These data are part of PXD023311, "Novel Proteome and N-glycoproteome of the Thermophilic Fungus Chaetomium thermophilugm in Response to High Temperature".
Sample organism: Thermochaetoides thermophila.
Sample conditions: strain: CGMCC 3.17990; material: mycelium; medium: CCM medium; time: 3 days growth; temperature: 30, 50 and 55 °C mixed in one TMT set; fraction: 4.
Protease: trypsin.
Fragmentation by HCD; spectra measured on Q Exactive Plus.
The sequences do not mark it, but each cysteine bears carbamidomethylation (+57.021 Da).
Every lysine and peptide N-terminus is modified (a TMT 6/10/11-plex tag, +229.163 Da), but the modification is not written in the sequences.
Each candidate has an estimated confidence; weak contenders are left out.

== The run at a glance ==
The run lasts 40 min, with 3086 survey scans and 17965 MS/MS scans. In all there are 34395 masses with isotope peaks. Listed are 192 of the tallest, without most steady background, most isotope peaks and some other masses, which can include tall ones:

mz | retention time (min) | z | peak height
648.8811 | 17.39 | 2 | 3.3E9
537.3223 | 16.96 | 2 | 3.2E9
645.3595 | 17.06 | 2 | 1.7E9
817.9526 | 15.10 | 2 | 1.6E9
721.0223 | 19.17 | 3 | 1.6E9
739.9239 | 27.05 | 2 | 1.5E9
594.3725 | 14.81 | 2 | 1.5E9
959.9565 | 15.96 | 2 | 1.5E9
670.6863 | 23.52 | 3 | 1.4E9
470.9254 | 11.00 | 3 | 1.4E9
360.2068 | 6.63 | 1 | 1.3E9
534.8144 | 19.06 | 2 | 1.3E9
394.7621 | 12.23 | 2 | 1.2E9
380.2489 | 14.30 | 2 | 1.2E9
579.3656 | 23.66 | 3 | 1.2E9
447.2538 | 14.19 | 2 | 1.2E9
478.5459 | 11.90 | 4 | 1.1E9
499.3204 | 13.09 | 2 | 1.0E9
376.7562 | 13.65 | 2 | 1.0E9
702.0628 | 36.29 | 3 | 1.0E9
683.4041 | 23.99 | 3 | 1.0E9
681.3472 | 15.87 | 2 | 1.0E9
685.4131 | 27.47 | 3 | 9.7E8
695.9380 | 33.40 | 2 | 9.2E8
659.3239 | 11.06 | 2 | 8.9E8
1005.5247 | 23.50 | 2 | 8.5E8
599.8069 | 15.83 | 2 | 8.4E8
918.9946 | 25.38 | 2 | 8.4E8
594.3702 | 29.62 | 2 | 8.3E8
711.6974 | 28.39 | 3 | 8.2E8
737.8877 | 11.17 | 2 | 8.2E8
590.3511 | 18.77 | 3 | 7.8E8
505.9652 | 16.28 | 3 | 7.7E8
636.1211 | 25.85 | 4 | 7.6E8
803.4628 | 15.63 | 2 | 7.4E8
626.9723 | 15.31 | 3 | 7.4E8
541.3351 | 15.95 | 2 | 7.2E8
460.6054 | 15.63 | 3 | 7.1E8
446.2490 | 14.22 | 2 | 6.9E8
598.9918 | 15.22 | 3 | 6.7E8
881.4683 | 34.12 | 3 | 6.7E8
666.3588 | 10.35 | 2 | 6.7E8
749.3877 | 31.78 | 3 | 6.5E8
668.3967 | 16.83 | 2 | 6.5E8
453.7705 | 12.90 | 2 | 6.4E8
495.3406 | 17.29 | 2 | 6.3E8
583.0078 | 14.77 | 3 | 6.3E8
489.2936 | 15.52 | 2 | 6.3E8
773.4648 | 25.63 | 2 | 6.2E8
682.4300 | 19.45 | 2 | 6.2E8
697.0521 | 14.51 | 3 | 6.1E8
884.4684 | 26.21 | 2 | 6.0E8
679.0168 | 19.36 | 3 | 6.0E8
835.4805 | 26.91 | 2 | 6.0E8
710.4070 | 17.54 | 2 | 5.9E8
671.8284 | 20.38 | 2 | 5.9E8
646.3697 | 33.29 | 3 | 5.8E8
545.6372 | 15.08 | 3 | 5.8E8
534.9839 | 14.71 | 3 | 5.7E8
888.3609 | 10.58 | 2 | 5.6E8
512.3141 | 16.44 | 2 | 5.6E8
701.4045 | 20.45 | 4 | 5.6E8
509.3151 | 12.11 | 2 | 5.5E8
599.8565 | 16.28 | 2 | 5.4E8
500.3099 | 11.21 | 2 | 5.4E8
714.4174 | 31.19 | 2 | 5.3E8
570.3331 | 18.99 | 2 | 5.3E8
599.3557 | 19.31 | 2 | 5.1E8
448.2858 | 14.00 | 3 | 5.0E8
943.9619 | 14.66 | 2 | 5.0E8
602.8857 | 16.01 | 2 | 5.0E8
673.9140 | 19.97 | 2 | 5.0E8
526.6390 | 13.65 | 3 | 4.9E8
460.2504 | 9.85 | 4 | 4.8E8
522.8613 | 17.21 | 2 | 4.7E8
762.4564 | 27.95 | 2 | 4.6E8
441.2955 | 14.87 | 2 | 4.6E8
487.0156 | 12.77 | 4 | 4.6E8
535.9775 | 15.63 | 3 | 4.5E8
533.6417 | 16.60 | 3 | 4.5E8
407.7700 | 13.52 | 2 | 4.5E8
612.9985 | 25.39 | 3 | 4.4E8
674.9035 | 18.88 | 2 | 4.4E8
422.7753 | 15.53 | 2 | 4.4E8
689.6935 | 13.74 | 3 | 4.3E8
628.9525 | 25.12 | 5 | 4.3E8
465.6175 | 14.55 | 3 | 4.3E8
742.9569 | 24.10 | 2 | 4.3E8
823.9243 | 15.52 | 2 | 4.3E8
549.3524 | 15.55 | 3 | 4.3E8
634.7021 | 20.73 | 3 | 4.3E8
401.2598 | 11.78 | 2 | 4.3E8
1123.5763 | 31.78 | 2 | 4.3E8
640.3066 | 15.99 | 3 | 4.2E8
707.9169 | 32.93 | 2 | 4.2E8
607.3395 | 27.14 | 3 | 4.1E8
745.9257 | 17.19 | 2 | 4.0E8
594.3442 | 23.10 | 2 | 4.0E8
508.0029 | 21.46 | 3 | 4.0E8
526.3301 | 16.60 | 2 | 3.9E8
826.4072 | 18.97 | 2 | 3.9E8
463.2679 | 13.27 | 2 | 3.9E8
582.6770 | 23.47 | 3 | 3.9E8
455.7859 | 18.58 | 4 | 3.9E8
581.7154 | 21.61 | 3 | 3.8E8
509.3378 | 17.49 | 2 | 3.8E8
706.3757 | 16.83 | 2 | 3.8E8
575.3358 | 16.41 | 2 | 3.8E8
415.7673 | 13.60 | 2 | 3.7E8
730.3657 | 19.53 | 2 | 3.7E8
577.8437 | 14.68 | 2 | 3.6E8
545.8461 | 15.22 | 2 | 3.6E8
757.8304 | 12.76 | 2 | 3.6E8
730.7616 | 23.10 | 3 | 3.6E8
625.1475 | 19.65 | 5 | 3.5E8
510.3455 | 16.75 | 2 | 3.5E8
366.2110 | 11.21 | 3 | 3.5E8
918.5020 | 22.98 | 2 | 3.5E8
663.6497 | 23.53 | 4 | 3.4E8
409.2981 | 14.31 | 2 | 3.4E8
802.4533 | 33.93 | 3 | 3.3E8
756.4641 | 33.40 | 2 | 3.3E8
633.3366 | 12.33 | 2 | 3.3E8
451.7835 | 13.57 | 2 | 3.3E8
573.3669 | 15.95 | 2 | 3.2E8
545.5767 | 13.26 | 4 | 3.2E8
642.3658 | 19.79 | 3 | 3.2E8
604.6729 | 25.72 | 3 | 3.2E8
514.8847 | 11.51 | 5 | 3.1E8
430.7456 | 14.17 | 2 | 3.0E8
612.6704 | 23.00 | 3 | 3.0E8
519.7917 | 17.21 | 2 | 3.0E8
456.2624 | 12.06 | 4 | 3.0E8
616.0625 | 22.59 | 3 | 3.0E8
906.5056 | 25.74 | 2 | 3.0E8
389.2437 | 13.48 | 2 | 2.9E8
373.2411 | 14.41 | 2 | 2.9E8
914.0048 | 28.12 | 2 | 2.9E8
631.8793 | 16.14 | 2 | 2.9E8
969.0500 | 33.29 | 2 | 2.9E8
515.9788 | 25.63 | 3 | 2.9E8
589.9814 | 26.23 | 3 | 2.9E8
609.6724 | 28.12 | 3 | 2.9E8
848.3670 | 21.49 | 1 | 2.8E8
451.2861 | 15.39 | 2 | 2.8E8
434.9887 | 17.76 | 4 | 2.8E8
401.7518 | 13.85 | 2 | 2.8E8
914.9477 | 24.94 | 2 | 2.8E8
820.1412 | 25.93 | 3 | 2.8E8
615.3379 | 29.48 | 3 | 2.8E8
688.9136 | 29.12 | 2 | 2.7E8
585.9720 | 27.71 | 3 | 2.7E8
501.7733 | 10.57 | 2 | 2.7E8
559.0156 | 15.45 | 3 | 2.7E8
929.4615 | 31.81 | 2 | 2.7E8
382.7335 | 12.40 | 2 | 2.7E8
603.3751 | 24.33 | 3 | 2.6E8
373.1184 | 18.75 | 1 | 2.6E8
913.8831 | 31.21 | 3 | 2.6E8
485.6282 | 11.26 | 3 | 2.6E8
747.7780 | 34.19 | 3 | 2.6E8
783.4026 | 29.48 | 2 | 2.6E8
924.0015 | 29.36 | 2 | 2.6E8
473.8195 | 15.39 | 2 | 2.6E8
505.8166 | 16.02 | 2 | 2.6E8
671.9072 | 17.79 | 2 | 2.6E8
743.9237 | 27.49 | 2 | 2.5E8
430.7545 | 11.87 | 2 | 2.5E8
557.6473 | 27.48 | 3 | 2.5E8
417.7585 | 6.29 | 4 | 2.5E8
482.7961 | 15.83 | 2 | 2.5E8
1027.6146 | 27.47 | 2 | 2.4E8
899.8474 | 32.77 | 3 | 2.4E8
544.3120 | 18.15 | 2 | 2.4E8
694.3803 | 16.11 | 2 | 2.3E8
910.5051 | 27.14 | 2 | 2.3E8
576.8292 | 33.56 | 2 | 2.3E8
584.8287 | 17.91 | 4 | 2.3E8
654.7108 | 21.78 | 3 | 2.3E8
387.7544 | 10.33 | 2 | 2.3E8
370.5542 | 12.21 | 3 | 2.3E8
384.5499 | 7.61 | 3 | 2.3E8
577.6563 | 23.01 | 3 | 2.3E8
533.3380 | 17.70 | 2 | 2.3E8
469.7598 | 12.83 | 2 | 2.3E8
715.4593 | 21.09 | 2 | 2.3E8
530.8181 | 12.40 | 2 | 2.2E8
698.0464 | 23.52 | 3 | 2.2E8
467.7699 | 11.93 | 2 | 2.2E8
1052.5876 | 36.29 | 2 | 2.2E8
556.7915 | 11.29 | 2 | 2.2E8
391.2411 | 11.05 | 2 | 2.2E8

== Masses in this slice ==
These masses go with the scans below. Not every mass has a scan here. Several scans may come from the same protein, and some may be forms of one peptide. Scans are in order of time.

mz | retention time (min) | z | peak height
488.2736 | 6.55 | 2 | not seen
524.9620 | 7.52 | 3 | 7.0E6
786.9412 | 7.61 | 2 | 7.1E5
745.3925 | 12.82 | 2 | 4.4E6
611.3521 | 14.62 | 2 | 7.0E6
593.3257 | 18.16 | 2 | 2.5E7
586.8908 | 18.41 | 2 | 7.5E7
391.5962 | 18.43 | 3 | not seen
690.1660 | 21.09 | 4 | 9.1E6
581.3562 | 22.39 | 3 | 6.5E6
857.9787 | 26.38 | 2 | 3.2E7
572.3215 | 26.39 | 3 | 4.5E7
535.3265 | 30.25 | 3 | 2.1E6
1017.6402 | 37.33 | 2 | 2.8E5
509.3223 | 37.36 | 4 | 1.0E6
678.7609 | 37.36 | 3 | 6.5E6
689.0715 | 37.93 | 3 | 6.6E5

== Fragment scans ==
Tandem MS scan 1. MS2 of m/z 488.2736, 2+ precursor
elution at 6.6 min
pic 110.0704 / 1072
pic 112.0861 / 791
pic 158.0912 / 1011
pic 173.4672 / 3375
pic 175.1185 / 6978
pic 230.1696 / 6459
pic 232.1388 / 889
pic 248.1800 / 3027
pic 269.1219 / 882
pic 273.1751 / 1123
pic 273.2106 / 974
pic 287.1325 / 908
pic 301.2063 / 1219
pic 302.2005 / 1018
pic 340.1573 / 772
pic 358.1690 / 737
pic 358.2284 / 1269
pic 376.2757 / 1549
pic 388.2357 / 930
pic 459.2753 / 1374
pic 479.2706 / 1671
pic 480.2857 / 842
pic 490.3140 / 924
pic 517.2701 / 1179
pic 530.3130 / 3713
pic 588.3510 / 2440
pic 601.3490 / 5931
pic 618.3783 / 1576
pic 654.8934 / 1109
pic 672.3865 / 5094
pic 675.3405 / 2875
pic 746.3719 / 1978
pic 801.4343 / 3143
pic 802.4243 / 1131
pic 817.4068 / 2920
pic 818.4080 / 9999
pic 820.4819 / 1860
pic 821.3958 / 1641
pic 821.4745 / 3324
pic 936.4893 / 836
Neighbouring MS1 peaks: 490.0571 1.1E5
Top hit: ASAAAAER - very strong, 99%
Source protein: DNA polymerase V-like protein (CTHT_0059310, G0SD85, Chaetomium thermophilum)
Peak labels:
y1+ 175.12
y5+ 517.27
y7+ 675.34
b1+ 301.21
b2+ 388.24
b3+ 459.28
b4+ 530.31
b5+ 601.35
b6+ 672.39
b7+ 801.43
y1-NH3+ 158.09
y2-NH3+ 287.13
y3-NH3+ 358.17
a1+ 273.21
prec-H2O++ 479.27
imm. R-NH3 112.09
tag ion 230.17

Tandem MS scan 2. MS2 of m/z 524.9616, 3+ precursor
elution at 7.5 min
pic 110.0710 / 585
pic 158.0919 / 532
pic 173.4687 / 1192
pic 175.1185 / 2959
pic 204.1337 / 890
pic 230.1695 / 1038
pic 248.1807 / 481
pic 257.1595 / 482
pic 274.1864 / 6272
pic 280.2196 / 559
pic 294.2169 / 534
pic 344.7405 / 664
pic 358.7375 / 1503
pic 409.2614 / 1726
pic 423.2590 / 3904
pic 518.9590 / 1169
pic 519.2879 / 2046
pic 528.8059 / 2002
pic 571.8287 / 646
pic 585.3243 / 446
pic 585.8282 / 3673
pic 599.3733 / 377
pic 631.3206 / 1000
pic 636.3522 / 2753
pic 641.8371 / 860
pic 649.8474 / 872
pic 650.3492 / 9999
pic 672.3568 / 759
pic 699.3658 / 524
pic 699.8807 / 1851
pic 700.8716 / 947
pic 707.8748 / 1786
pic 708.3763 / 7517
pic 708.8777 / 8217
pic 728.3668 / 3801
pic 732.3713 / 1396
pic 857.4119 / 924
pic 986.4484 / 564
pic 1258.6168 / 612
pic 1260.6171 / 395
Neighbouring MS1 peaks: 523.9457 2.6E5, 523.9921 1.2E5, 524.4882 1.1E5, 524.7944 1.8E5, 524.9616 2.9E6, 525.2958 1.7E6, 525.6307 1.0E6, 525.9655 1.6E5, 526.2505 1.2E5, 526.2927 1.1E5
Top hit: KEEPNNEVR - very strong, 99%
Source protein: Importin-95 (CTHT_0012280, G0S143, Chaetomium thermophilum)
Peak labels:
y1+ 175.12
y2+ 274.19
y5+ 631.32
y6+ 728.37
y7+ 857.41
y8+ 986.45
b1++ 294.22
b2++ 358.74
b3++ 423.26
b5++ 528.81
b6++ 585.83
b7++ 650.35
b8++ 699.88
y1-NH3+ 158.09
y2-NH3+ 257.16
b7-NH3++ 641.84
prec-H2O+++ 518.96
prec-NH3+++ 519.29
tag ion 230.17

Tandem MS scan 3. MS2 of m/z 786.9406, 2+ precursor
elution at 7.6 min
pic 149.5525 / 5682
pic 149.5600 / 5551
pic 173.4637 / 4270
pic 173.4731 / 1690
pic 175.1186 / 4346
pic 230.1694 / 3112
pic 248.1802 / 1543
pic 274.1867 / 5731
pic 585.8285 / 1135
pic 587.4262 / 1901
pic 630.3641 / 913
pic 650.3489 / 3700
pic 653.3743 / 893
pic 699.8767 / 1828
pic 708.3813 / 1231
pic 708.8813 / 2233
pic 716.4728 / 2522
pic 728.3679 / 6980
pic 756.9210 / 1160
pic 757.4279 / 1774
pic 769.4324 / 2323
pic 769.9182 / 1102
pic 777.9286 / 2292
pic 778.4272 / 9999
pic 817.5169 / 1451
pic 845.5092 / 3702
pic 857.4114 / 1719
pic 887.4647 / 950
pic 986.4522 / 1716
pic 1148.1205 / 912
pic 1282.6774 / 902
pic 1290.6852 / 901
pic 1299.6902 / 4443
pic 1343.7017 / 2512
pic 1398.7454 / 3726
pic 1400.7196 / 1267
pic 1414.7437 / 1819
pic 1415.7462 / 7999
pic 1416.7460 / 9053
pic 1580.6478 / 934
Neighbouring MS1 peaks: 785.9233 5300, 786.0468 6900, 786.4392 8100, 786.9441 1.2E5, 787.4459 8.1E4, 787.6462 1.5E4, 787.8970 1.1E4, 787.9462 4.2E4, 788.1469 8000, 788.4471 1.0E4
The same neutral mass as scan 2, in a different charge state and at about the same time. The peaks in common include scan 2's b6++, b7++, b8++, y1+, y2+, y6+, y7+ and y8+.
Top hit: KEEPNNEVR - very strong, 99%
Source protein: Importin-95 (CTHT_0012280, G0S143, Chaetomium thermophilum)
Peak labels:
y1+ 175.12
y2+ 274.19
y6+ 728.37
y7+ 857.41
y8+ 986.45
b1+ 587.43
b2+ 716.47
b3+ 845.51
b6++ 585.83
b7+ 1299.69
b7++ 650.35
b8++ 699.88
a3+ 817.52
prec-H2O++ 777.93
prec-NH3++ 778.43
tag ion 230.17

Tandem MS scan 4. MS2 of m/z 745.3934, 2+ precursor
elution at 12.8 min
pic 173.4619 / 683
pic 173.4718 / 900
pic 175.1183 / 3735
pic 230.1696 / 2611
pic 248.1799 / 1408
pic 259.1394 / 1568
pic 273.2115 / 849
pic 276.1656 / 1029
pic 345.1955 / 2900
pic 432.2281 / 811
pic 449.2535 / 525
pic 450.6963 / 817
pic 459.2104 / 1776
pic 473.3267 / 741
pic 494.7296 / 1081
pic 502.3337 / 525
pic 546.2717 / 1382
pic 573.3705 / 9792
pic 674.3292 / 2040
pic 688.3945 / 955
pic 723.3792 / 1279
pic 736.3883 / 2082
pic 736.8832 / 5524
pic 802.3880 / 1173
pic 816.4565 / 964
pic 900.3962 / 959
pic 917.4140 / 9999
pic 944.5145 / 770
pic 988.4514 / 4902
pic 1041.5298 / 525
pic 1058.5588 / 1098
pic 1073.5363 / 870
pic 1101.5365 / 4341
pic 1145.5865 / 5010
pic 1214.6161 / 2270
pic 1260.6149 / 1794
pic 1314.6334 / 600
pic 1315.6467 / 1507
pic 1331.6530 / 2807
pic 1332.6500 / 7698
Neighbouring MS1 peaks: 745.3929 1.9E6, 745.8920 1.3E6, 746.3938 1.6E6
Top hit: DSNQQDALITR - very strong, 99%
Source protein: Zn(2)-C6 fungal-type domain-containing protein (CTHT_0029370, G0S849, Chaetomium thermophilum)
Peak labels:
y1+ 175.12
y2+ 276.17
y4+ 502.33
y5+ 573.37
y6+ 688.39
y7+ 816.46
y8+ 944.51
y9+ 1058.56
y10+ 1145.59
b1+ 345.20
b2+ 432.23
b3+ 546.27
b4+ 674.33
b5+ 802.39
b6+ 917.41
b7+ 988.45
b8+ 1101.54
b9+ 1214.62
y2-NH3+ 259.14
y9-NH3+ 1041.53
a8+ 1073.54
prec-H2O++ 736.39
prec-NH3++ 736.88
tag ion 230.17

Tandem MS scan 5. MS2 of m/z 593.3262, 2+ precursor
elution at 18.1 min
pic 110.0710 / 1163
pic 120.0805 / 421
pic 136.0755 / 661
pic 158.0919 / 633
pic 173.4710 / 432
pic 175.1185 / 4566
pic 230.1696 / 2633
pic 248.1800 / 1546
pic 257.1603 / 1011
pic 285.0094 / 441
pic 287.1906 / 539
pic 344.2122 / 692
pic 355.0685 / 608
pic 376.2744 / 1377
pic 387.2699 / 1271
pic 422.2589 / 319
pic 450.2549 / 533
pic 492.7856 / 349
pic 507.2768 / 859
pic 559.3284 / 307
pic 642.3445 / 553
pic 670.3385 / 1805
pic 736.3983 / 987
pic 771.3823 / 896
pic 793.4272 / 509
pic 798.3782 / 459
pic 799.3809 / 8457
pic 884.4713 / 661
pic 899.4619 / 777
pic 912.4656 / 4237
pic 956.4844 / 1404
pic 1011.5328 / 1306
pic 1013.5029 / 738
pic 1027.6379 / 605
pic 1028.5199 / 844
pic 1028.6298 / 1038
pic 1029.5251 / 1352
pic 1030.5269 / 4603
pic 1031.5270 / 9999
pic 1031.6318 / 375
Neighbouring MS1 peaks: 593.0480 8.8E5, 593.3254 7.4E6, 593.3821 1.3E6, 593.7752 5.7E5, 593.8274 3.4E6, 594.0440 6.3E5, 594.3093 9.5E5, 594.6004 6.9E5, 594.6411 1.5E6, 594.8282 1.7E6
Top hit: GYGYEIVR - very strong, 99%
Source protein: Pyrroloquinoline quinone-dependent pyranose dehydrogenase beta-propeller domain-containing protein (CTHT_0064430, G0SEP0, Chaetomium thermophilum)
Peak labels:
y1+ 175.12
y3+ 387.27
y6+ 736.40
y7+ 899.46
b1+ 287.19
b2+ 450.25
b3+ 507.28
b4+ 670.34
b5+ 799.38
b6+ 912.47
b7+ 1011.53
y1-NH3+ 158.09
y2-NH3+ 257.16
a2+ 422.26
a4+ 642.34
a5+ 771.38
a6+ 884.47
imm. Y 136.08
tag ion 230.17

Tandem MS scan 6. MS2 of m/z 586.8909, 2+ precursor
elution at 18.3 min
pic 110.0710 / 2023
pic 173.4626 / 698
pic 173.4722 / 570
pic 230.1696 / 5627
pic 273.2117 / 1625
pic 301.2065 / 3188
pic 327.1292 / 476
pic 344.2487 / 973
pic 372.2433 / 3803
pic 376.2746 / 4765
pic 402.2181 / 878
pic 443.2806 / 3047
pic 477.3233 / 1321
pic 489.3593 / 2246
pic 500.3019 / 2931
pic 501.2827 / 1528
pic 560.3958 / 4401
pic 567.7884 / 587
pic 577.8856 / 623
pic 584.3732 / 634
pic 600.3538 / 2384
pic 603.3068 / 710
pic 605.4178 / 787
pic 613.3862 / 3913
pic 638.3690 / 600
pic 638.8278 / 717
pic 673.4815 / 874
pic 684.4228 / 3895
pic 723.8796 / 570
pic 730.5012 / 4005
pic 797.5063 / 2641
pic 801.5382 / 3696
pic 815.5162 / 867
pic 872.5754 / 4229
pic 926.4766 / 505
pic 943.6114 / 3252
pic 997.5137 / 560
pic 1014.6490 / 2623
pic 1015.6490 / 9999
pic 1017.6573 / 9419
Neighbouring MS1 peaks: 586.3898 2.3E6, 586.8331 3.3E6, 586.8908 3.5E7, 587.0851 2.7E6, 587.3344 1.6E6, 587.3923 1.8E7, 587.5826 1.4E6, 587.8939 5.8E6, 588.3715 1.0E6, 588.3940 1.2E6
Top hit: AAAGIALK - very strong, 99%
Source protein: Importin-95 (CTHT_0012280, G0S143, Chaetomium thermophilum)
Peak labels:
y1+ 376.27
y2+ 489.36
y3+ 560.40
y4+ 673.48
y5+ 730.50
y6+ 801.54
y7+ 872.58
b1+ 301.21
b2+ 372.24
b3+ 443.28
b4+ 500.30
b5+ 613.39
b6+ 684.42
b7+ 797.51
a1+ 273.21
a2+ 344.25
prec-H2O++ 577.89
tag ion 230.17

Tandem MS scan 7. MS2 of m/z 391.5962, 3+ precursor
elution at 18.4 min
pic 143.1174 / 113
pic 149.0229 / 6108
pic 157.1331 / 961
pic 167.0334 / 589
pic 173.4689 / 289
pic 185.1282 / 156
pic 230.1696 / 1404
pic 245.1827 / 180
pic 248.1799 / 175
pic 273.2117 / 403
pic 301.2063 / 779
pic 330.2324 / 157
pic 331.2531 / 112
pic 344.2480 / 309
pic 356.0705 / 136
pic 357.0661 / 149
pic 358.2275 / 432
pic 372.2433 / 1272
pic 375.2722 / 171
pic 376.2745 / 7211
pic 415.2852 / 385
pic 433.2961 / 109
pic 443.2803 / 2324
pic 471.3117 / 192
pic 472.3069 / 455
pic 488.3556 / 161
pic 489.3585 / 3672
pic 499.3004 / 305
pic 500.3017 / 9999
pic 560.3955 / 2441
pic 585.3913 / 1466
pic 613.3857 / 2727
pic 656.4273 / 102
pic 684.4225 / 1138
The same neutral mass as scan 6, at another charge and at about the same time. The peaks in common include that scan's b2+, b3+, b4+, b5+, b6+, y1+, y2+ and y3+.
Top hit: AAAGIALK - very strong, 99%
Source protein: Importin-95 (CTHT_0012280, G0S143, Chaetomium thermophilum)
Peak labels:
y1+ 376.27
y2+ 489.36
y2++ 245.18
y3+ 560.40
b1+ 301.21
b2+ 372.24
b3+ 443.28
b4+ 500.30
b5+ 613.39
b6+ 684.42
a1+ 273.21
a2+ 344.25
a3+ 415.29
a4+ 472.31
a5+ 585.39
a6+ 656.43
int(IA-CO) 157.13
int(IA) 185.13
tag ion 230.17

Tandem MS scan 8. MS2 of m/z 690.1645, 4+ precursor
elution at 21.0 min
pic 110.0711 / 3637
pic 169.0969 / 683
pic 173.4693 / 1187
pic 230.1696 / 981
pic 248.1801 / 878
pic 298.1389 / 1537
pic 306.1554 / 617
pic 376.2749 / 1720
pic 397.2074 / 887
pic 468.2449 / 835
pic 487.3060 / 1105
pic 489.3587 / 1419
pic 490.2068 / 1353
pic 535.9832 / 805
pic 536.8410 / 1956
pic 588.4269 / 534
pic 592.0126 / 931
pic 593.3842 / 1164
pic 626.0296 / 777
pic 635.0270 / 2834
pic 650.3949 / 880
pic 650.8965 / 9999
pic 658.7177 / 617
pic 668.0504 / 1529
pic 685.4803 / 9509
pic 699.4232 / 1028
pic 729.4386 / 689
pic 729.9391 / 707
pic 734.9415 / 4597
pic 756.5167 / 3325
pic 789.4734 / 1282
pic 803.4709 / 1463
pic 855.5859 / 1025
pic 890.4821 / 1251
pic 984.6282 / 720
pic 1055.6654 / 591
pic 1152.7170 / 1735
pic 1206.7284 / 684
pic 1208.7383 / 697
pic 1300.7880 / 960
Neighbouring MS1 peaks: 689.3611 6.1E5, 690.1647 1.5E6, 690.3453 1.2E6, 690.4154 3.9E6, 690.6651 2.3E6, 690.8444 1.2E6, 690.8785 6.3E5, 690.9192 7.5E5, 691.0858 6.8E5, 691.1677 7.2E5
Top hit: SKEAVVIDPAHPAEVAPVLK - very strong, 99%
Source protein: hydroxyacylglutathione hydrolase (CTHT_0066070, G0SGE8, Chaetomium thermophilum)
Peak labels:
y1+ 376.27
y2+ 489.36
y3+ 588.43
y4+ 685.48
y5+ 756.52
y6+ 855.59
y7+ 984.63
y8+ 1055.67
y9+ 1152.72
y12++ 729.44
b5++ 487.31
b6++ 536.84
b7++ 593.38
b8+ 1300.79
b8++ 650.90
b9++ 699.42
b10++ 734.94
b11++ 803.47
b11+++ 535.98
b13+++ 592.01
b14+++ 635.03
b15+++ 668.05
int(PA) 169.10
int(PAE) 298.14
int(PAH) 306.16
int(IDPA) 397.21
int(PAEVA) 468.24
imm. H 110.07
tag ion 230.17
y12++ isotope 729.94

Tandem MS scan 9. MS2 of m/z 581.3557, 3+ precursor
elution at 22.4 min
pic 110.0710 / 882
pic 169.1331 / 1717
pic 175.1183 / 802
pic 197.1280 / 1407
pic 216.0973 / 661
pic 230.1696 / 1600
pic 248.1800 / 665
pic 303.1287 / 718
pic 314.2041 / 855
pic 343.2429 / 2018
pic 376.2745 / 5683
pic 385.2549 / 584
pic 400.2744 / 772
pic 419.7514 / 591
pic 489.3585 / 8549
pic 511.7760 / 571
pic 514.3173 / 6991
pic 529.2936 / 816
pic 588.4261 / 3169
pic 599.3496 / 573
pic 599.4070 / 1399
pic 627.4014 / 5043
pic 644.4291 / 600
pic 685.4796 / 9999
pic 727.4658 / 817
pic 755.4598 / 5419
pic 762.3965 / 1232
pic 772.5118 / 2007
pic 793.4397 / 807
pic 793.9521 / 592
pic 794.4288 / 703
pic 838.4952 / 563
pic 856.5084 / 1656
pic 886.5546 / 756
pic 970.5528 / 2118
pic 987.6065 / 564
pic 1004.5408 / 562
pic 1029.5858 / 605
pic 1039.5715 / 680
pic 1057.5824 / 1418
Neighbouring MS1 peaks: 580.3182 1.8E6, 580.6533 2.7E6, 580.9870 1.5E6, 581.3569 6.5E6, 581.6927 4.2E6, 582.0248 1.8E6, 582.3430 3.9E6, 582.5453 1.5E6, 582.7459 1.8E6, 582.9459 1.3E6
Top hit: GLNLQTNSPVIK - very strong, 99%
Source protein: FAD dependent oxidoreductase domain-containing protein (CTHT_0044540, G0S948, Chaetomium thermophilum)
Peak labels:
y1+ 376.27
y2+ 489.36
y3+ 588.43
y4+ 685.48
y4++ 343.24
y5+ 772.51
y6+ 886.55
y7+ 987.61
b2+ 400.27
b3+ 514.32
b4+ 627.40
b5+ 755.46
b6+ 856.51
b7+ 970.55
b8+ 1057.58
b6-H2O+ 838.50
b8-H2O+ 1039.57
a4+ 599.41
a5+ 727.47
a8+ 1029.59
int(PV-CO) 169.13
int(PV) 197.13
int(TN) 216.10
int(TNS) 303.13
tag ion 230.17

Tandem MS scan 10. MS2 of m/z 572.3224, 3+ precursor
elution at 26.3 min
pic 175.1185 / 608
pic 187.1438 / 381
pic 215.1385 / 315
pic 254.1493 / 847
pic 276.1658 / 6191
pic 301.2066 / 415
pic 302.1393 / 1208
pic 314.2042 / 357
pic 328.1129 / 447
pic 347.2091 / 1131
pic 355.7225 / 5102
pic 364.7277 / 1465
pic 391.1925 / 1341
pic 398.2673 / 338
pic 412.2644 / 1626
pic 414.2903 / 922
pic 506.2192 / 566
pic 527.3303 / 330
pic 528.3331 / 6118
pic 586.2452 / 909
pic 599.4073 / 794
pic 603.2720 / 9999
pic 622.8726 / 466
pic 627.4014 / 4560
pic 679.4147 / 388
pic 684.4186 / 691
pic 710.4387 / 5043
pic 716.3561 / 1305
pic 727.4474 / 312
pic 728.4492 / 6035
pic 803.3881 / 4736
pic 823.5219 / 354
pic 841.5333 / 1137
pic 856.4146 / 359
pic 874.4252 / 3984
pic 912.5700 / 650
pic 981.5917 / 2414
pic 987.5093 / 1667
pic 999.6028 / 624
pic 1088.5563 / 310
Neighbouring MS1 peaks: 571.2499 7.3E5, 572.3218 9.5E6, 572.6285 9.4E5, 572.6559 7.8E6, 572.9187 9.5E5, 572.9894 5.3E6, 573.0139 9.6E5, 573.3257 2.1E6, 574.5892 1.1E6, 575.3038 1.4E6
Top hit: ALNVTLASLPDDTR - very strong, 99%
Source protein: hydroxyacylglutathione hydrolase (CTHT_0066070, G0SGE8, Chaetomium thermophilum)
Peak labels:
y1+ 175.12
y2+ 276.17
y3+ 391.19
y4+ 506.22
y5+ 603.27
y5++ 302.14
y6+ 716.36
y7+ 803.39
y8+ 874.43
y9+ 987.51
y10+ 1088.56
b1+ 301.21
b2+ 414.29
b3+ 528.33
b4+ 627.40
b5+ 728.45
b6+ 841.53
b7+ 912.57
b8+ 999.60
y5-NH3+ 586.25
y8-H2O+ 856.41
b5-H2O+ 710.44
b6-H2O+ 823.52
b8-H2O+ 981.59
a4+ 599.41
int(TL-CO) 187.14
int(TL) 215.14
int(VTL) 314.20
int(PDD) 328.11

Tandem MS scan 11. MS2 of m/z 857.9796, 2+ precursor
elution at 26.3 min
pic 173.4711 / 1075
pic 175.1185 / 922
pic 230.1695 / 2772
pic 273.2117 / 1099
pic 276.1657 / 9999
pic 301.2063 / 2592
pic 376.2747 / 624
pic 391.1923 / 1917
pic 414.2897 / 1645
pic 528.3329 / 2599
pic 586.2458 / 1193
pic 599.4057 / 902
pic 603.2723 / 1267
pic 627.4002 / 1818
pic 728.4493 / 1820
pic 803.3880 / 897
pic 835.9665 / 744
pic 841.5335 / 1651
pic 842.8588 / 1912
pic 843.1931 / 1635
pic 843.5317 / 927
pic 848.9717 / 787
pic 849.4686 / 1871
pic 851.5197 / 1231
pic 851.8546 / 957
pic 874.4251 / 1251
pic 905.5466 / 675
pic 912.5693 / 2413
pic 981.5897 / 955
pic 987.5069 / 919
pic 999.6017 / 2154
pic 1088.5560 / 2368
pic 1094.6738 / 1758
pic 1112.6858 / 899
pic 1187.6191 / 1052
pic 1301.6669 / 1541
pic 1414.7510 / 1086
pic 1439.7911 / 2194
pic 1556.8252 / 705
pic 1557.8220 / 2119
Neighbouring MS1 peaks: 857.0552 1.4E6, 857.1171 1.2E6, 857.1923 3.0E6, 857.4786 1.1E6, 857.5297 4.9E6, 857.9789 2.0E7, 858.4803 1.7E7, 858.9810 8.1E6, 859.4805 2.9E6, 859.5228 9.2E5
Same neutral mass as scan 10, in a different charge state and at about the same time. Recurring here: scan 10's y1+, y2+, y3+, y5+, y7+, y8+, y9+ and y10+.
Top hit: ALNVTLASLPDDTR - very strong, 99%
Source protein: hydroxyacylglutathione hydrolase (CTHT_0066070, G0SGE8, Chaetomium thermophilum)
Peak labels:
y1+ 175.12
y2+ 276.17
y3+ 391.19
y5+ 603.27
y7+ 803.39
y8+ 874.43
y9+ 987.51
y10+ 1088.56
y11+ 1187.62
y12+ 1301.67
y13+ 1414.75
b1+ 301.21
b2+ 414.29
b3+ 528.33
b4+ 627.40
b5+ 728.45
b6+ 841.53
b7+ 912.57
b8+ 999.60
b9+ 1112.69
b12+ 1439.79
y5-NH3+ 586.25
b8-H2O+ 981.59
b9-H2O+ 1094.67
a1+ 273.21
a4+ 599.41
prec-H2O++ 848.97
prec-NH3++ 849.47
tag ion 230.17

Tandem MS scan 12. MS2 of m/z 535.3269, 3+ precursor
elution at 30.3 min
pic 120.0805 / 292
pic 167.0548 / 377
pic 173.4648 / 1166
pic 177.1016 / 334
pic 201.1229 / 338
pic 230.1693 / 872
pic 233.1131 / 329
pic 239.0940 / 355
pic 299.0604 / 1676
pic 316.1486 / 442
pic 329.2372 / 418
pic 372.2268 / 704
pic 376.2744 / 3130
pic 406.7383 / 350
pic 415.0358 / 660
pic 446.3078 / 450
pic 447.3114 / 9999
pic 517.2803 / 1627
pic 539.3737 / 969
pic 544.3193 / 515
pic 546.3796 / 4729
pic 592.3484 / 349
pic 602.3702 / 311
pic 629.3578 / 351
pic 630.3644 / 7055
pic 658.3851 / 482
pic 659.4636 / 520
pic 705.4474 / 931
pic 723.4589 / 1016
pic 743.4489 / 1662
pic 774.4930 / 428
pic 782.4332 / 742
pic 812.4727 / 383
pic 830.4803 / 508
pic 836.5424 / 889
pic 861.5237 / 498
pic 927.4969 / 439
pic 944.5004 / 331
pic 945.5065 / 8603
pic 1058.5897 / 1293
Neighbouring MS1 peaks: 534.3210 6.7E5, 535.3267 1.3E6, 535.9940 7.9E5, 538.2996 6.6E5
Top hit: ESALLSDLVAK - very strong, 99%
Source protein: Zn(2)-C6 fungal-type domain-containing protein (CTHT_0029370, G0S849, Chaetomium thermophilum)
Peak labels:
y1+ 376.27
y2+ 447.31
y3+ 546.38
y4+ 659.46
y5+ 774.49
y6+ 861.52
b3+ 517.28
b4+ 630.36
b5+ 743.45
b6+ 830.48
b7+ 945.51
b8+ 1058.59
b6-H2O+ 812.47
b7-H2O+ 927.50
a4+ 602.37
int(LS) 201.12
int(LSD) 316.15
tag ion 230.17

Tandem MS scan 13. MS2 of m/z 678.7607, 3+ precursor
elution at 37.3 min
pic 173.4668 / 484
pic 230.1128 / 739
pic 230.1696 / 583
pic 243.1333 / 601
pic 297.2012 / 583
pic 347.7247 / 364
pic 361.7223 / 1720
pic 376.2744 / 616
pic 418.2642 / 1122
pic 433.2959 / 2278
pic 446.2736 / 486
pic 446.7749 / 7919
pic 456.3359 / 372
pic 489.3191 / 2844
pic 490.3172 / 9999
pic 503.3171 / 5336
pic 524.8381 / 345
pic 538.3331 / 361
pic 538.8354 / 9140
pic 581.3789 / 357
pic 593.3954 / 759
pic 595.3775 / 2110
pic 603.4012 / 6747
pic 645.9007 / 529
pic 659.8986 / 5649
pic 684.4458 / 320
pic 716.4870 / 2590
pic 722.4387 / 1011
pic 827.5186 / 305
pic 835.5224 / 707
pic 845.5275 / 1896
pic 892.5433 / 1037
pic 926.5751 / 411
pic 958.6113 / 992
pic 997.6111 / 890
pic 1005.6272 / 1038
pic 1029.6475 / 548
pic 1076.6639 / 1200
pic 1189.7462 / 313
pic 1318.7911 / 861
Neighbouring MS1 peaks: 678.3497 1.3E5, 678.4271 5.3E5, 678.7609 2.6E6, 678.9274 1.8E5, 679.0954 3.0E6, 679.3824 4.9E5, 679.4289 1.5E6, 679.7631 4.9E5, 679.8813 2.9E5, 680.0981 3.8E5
Top hit: LLHELGLALEIIGGK - very strong, 99%
Source protein: hydroxyacylglutathione hydrolase (CTHT_0066070, G0SGE8, Chaetomium thermophilum)
Peak labels:
y1+ 376.27
y2+ 433.30
y3+ 490.32
y4+ 603.40
y5+ 716.49
y6+ 845.53
y7+ 958.61
y8+ 1029.65
b2+ 456.34
b3+ 593.40
b3++ 297.20
b4+ 722.44
b4++ 361.72
b5+ 835.52
b5++ 418.26
b6+ 892.54
b6++ 446.77
b7+ 1005.63
b7++ 503.32
b8+ 1076.66
b8++ 538.84
b9+ 1189.75
b9++ 595.38
b10+ 1318.79
b10++ 659.90
y6-H2O+ 827.52
int(EL) 243.13
tag ion 230.17

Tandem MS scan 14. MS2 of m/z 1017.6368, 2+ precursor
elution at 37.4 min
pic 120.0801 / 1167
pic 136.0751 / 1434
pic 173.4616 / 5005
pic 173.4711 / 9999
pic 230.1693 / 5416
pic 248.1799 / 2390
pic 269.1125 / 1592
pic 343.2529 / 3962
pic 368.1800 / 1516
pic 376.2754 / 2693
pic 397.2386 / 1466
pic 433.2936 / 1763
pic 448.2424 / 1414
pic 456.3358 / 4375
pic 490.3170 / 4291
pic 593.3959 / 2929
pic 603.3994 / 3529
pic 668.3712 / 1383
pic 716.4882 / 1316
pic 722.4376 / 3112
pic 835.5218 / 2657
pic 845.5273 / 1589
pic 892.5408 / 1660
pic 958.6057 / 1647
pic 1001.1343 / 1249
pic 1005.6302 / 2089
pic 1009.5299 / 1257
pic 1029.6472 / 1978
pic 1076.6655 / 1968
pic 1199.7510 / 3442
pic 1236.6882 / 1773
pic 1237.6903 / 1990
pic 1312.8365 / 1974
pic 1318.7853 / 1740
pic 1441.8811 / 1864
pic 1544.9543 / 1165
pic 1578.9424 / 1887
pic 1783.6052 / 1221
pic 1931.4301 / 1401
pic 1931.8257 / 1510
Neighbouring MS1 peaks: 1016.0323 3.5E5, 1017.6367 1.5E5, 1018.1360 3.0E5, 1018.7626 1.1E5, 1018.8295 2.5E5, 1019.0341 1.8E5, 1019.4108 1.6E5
The same neutral mass as scan 13, at another charge and at about the same time. The peaks in common include scan 13's y1+, y2+, y3+, y4+, y5+, y6+, y7+ and y8+.
Top hit: LLHELGLALEIIGGK - very strong, 99%
Source protein: hydroxyacylglutathione hydrolase (CTHT_0066070, G0SGE8, Chaetomium thermophilum)
Peak labels:
y1+ 376.28
y2+ 433.29
y3+ 490.32
y4+ 603.40
y5+ 716.49
y6+ 845.53
y7+ 958.61
y8+ 1029.65
y10+ 1199.75
y11+ 1312.84
y12+ 1441.88
y13+ 1578.94
b1+ 343.25
b2+ 456.34
b3+ 593.40
b4+ 722.44
b5+ 835.52
b6+ 892.54
b7+ 1005.63
b8+ 1076.67
b10+ 1318.79
b12+ 1544.95
tag ion 230.17

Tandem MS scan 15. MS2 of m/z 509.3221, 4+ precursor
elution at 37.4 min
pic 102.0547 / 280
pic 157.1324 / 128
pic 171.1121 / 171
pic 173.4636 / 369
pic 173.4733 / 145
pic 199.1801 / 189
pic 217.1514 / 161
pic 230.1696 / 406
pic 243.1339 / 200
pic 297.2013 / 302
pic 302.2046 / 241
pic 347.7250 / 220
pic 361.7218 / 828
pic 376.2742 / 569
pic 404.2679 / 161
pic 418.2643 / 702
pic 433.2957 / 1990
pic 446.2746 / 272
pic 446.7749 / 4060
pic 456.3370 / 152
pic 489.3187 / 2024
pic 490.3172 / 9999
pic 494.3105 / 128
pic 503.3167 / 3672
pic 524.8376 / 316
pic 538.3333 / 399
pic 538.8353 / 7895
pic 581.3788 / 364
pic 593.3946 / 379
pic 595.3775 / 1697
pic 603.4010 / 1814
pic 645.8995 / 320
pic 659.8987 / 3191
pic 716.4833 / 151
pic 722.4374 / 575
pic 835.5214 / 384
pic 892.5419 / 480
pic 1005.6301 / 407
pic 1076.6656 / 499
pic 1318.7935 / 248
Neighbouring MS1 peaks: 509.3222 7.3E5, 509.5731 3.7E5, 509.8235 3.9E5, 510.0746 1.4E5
Same neutral mass as scan 14, at another charge and at about the same time. The peaks in common include that scan's b7+, b8+, b10+, y1+, y2+, y3+, y4+ and y5+.
Top hit: LLHELGLALEIIGGK - very strong, 99%
Source protein: hydroxyacylglutathione hydrolase (CTHT_0066070, G0SGE8, Chaetomium thermophilum)
Peak labels:
y1+ 376.27
y2+ 433.30
y2++ 217.15
y3+ 490.32
y4+ 603.40
y4++ 302.20
y5+ 716.48
b2+ 456.34
b3+ 593.39
b3++ 297.20
b4+ 722.44
b4++ 361.72
b5+ 835.52
b5++ 418.26
b6+ 892.54
b6++ 446.77
b7+ 1005.63
b7++ 503.32
b8+ 1076.67
b8++ 538.84
b9++ 595.38
b10+ 1318.79
b10++ 659.90
b7-H2O++ 494.31
int(LG) 171.11
int(EL) 243.13
imm. E 102.05
tag ion 230.17

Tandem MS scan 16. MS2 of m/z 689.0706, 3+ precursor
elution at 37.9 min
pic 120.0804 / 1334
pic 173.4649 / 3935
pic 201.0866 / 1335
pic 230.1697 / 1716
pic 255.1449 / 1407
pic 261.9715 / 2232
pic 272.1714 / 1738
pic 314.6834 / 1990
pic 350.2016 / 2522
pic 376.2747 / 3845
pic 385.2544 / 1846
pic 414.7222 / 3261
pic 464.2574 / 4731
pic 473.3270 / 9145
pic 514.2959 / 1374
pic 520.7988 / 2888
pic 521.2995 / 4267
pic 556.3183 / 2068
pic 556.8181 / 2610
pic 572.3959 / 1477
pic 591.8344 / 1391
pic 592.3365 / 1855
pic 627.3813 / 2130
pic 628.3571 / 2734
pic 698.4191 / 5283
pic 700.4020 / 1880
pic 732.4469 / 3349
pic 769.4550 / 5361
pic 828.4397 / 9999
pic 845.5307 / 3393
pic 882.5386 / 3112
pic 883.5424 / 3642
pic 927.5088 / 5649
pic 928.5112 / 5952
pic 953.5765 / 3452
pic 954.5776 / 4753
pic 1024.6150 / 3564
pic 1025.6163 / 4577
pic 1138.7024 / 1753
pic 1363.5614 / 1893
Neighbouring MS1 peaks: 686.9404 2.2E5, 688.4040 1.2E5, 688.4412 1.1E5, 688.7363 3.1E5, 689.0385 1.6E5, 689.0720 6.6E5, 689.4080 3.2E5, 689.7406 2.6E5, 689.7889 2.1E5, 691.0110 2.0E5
Top hit: AGQAAAQ[Deamidated]VIAAIAAIELPR picked at isotope +1 - strong, 90%
Source protein: Importin-95 (CTHT_0012280, G0S143, Chaetomium thermophilum)
Peak labels:
y2+ 272.17
y3+ 385.25
y4+ 514.30
y5+ 627.38
y6+ 698.42
y7+ 769.46
y8+ 882.54
y9+ 953.58
y10+ 1024.62
b5+ 628.36
b7+ 828.44
b8+ 927.51
y2-NH3+ 255.14
tag ion 230.17
y8+ isotope 883.54
b8+ isotope 928.51
y9+ isotope 954.58
y10+ isotope 1025.62

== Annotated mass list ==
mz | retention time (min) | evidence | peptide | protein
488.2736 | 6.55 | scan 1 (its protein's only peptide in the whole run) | ASAAAAER | DNA polymerase V-like protein (G0SD85) (rests on one peptide)
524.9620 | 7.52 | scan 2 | KEEPNNEVR | Importin-95 (G0S143)
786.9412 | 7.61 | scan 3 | KEEPNNEVR | Importin-95 (G0S143)
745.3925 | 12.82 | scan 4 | DSNQQDALITR | Zn(2)-C6 fungal-type domain-containing protein (G0S849)
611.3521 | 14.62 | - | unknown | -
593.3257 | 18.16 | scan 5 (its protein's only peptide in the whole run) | GYGYEIVR | Pyrroloquinoline quinone-dependent pyranose dehydrogenase beta-propeller domain-containing protein (G0SEP0) (rests on one peptide)
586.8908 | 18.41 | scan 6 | AAAGIALK | Importin-95 (G0S143)
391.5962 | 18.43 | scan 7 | AAAGIALK | Importin-95 (G0S143)
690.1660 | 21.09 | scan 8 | SKEAVVIDPAHPAEVAPVLK | hydroxyacylglutathione hydrolase (G0SGE8)
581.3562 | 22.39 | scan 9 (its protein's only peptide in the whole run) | GLNLQTNSPVIK | FAD dependent oxidoreductase domain-containing protein (G0S948) (rests on one peptide)
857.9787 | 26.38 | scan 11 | ALNVTLASLPDDTR | hydroxyacylglutathione hydrolase (G0SGE8)
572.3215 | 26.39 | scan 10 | ALNVTLASLPDDTR | hydroxyacylglutathione hydrolase (G0SGE8)
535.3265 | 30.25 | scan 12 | ESALLSDLVAK | Zn(2)-C6 fungal-type domain-containing protein (G0S849)
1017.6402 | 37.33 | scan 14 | LLHELGLALEIIGGK | hydroxyacylglutathione hydrolase (G0SGE8)
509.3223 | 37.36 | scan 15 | LLHELGLALEIIGGK | hydroxyacylglutathione hydrolase (G0SGE8)
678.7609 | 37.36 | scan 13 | LLHELGLALEIIGGK | hydroxyacylglutathione hydrolase (G0SGE8)
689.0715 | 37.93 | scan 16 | AGQAAAQ[Deamidated]VIAAIAAIELPR picked at isotope +1 | Importin-95 (G0S143)

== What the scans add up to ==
- Scans 2, 3, 6, 7 and 16: 3 peptides of Importin-95 (CTHT_0012280, G0S143, Chaetomium thermophilum). These scans cover residues 59-66, 111-129 and 190-198 of its 877 residues.
- Scans 4 and 12: 2 peptides of Zn(2)-C6 fungal-type domain-containing protein (CTHT_0029370, G0S849, Chaetomium thermophilum). These scans cover residues 186-196 and 299-309 of its 381 residues.
- Scans 8, 10, 11, 13, 14 and 15: 3 peptides of hydroxyacylglutathione hydrolase (CTHT_0066070, G0SGE8, Chaetomium thermophilum). These scans cover residues 25-44, 73-87 and 159-172 of its 511 residues.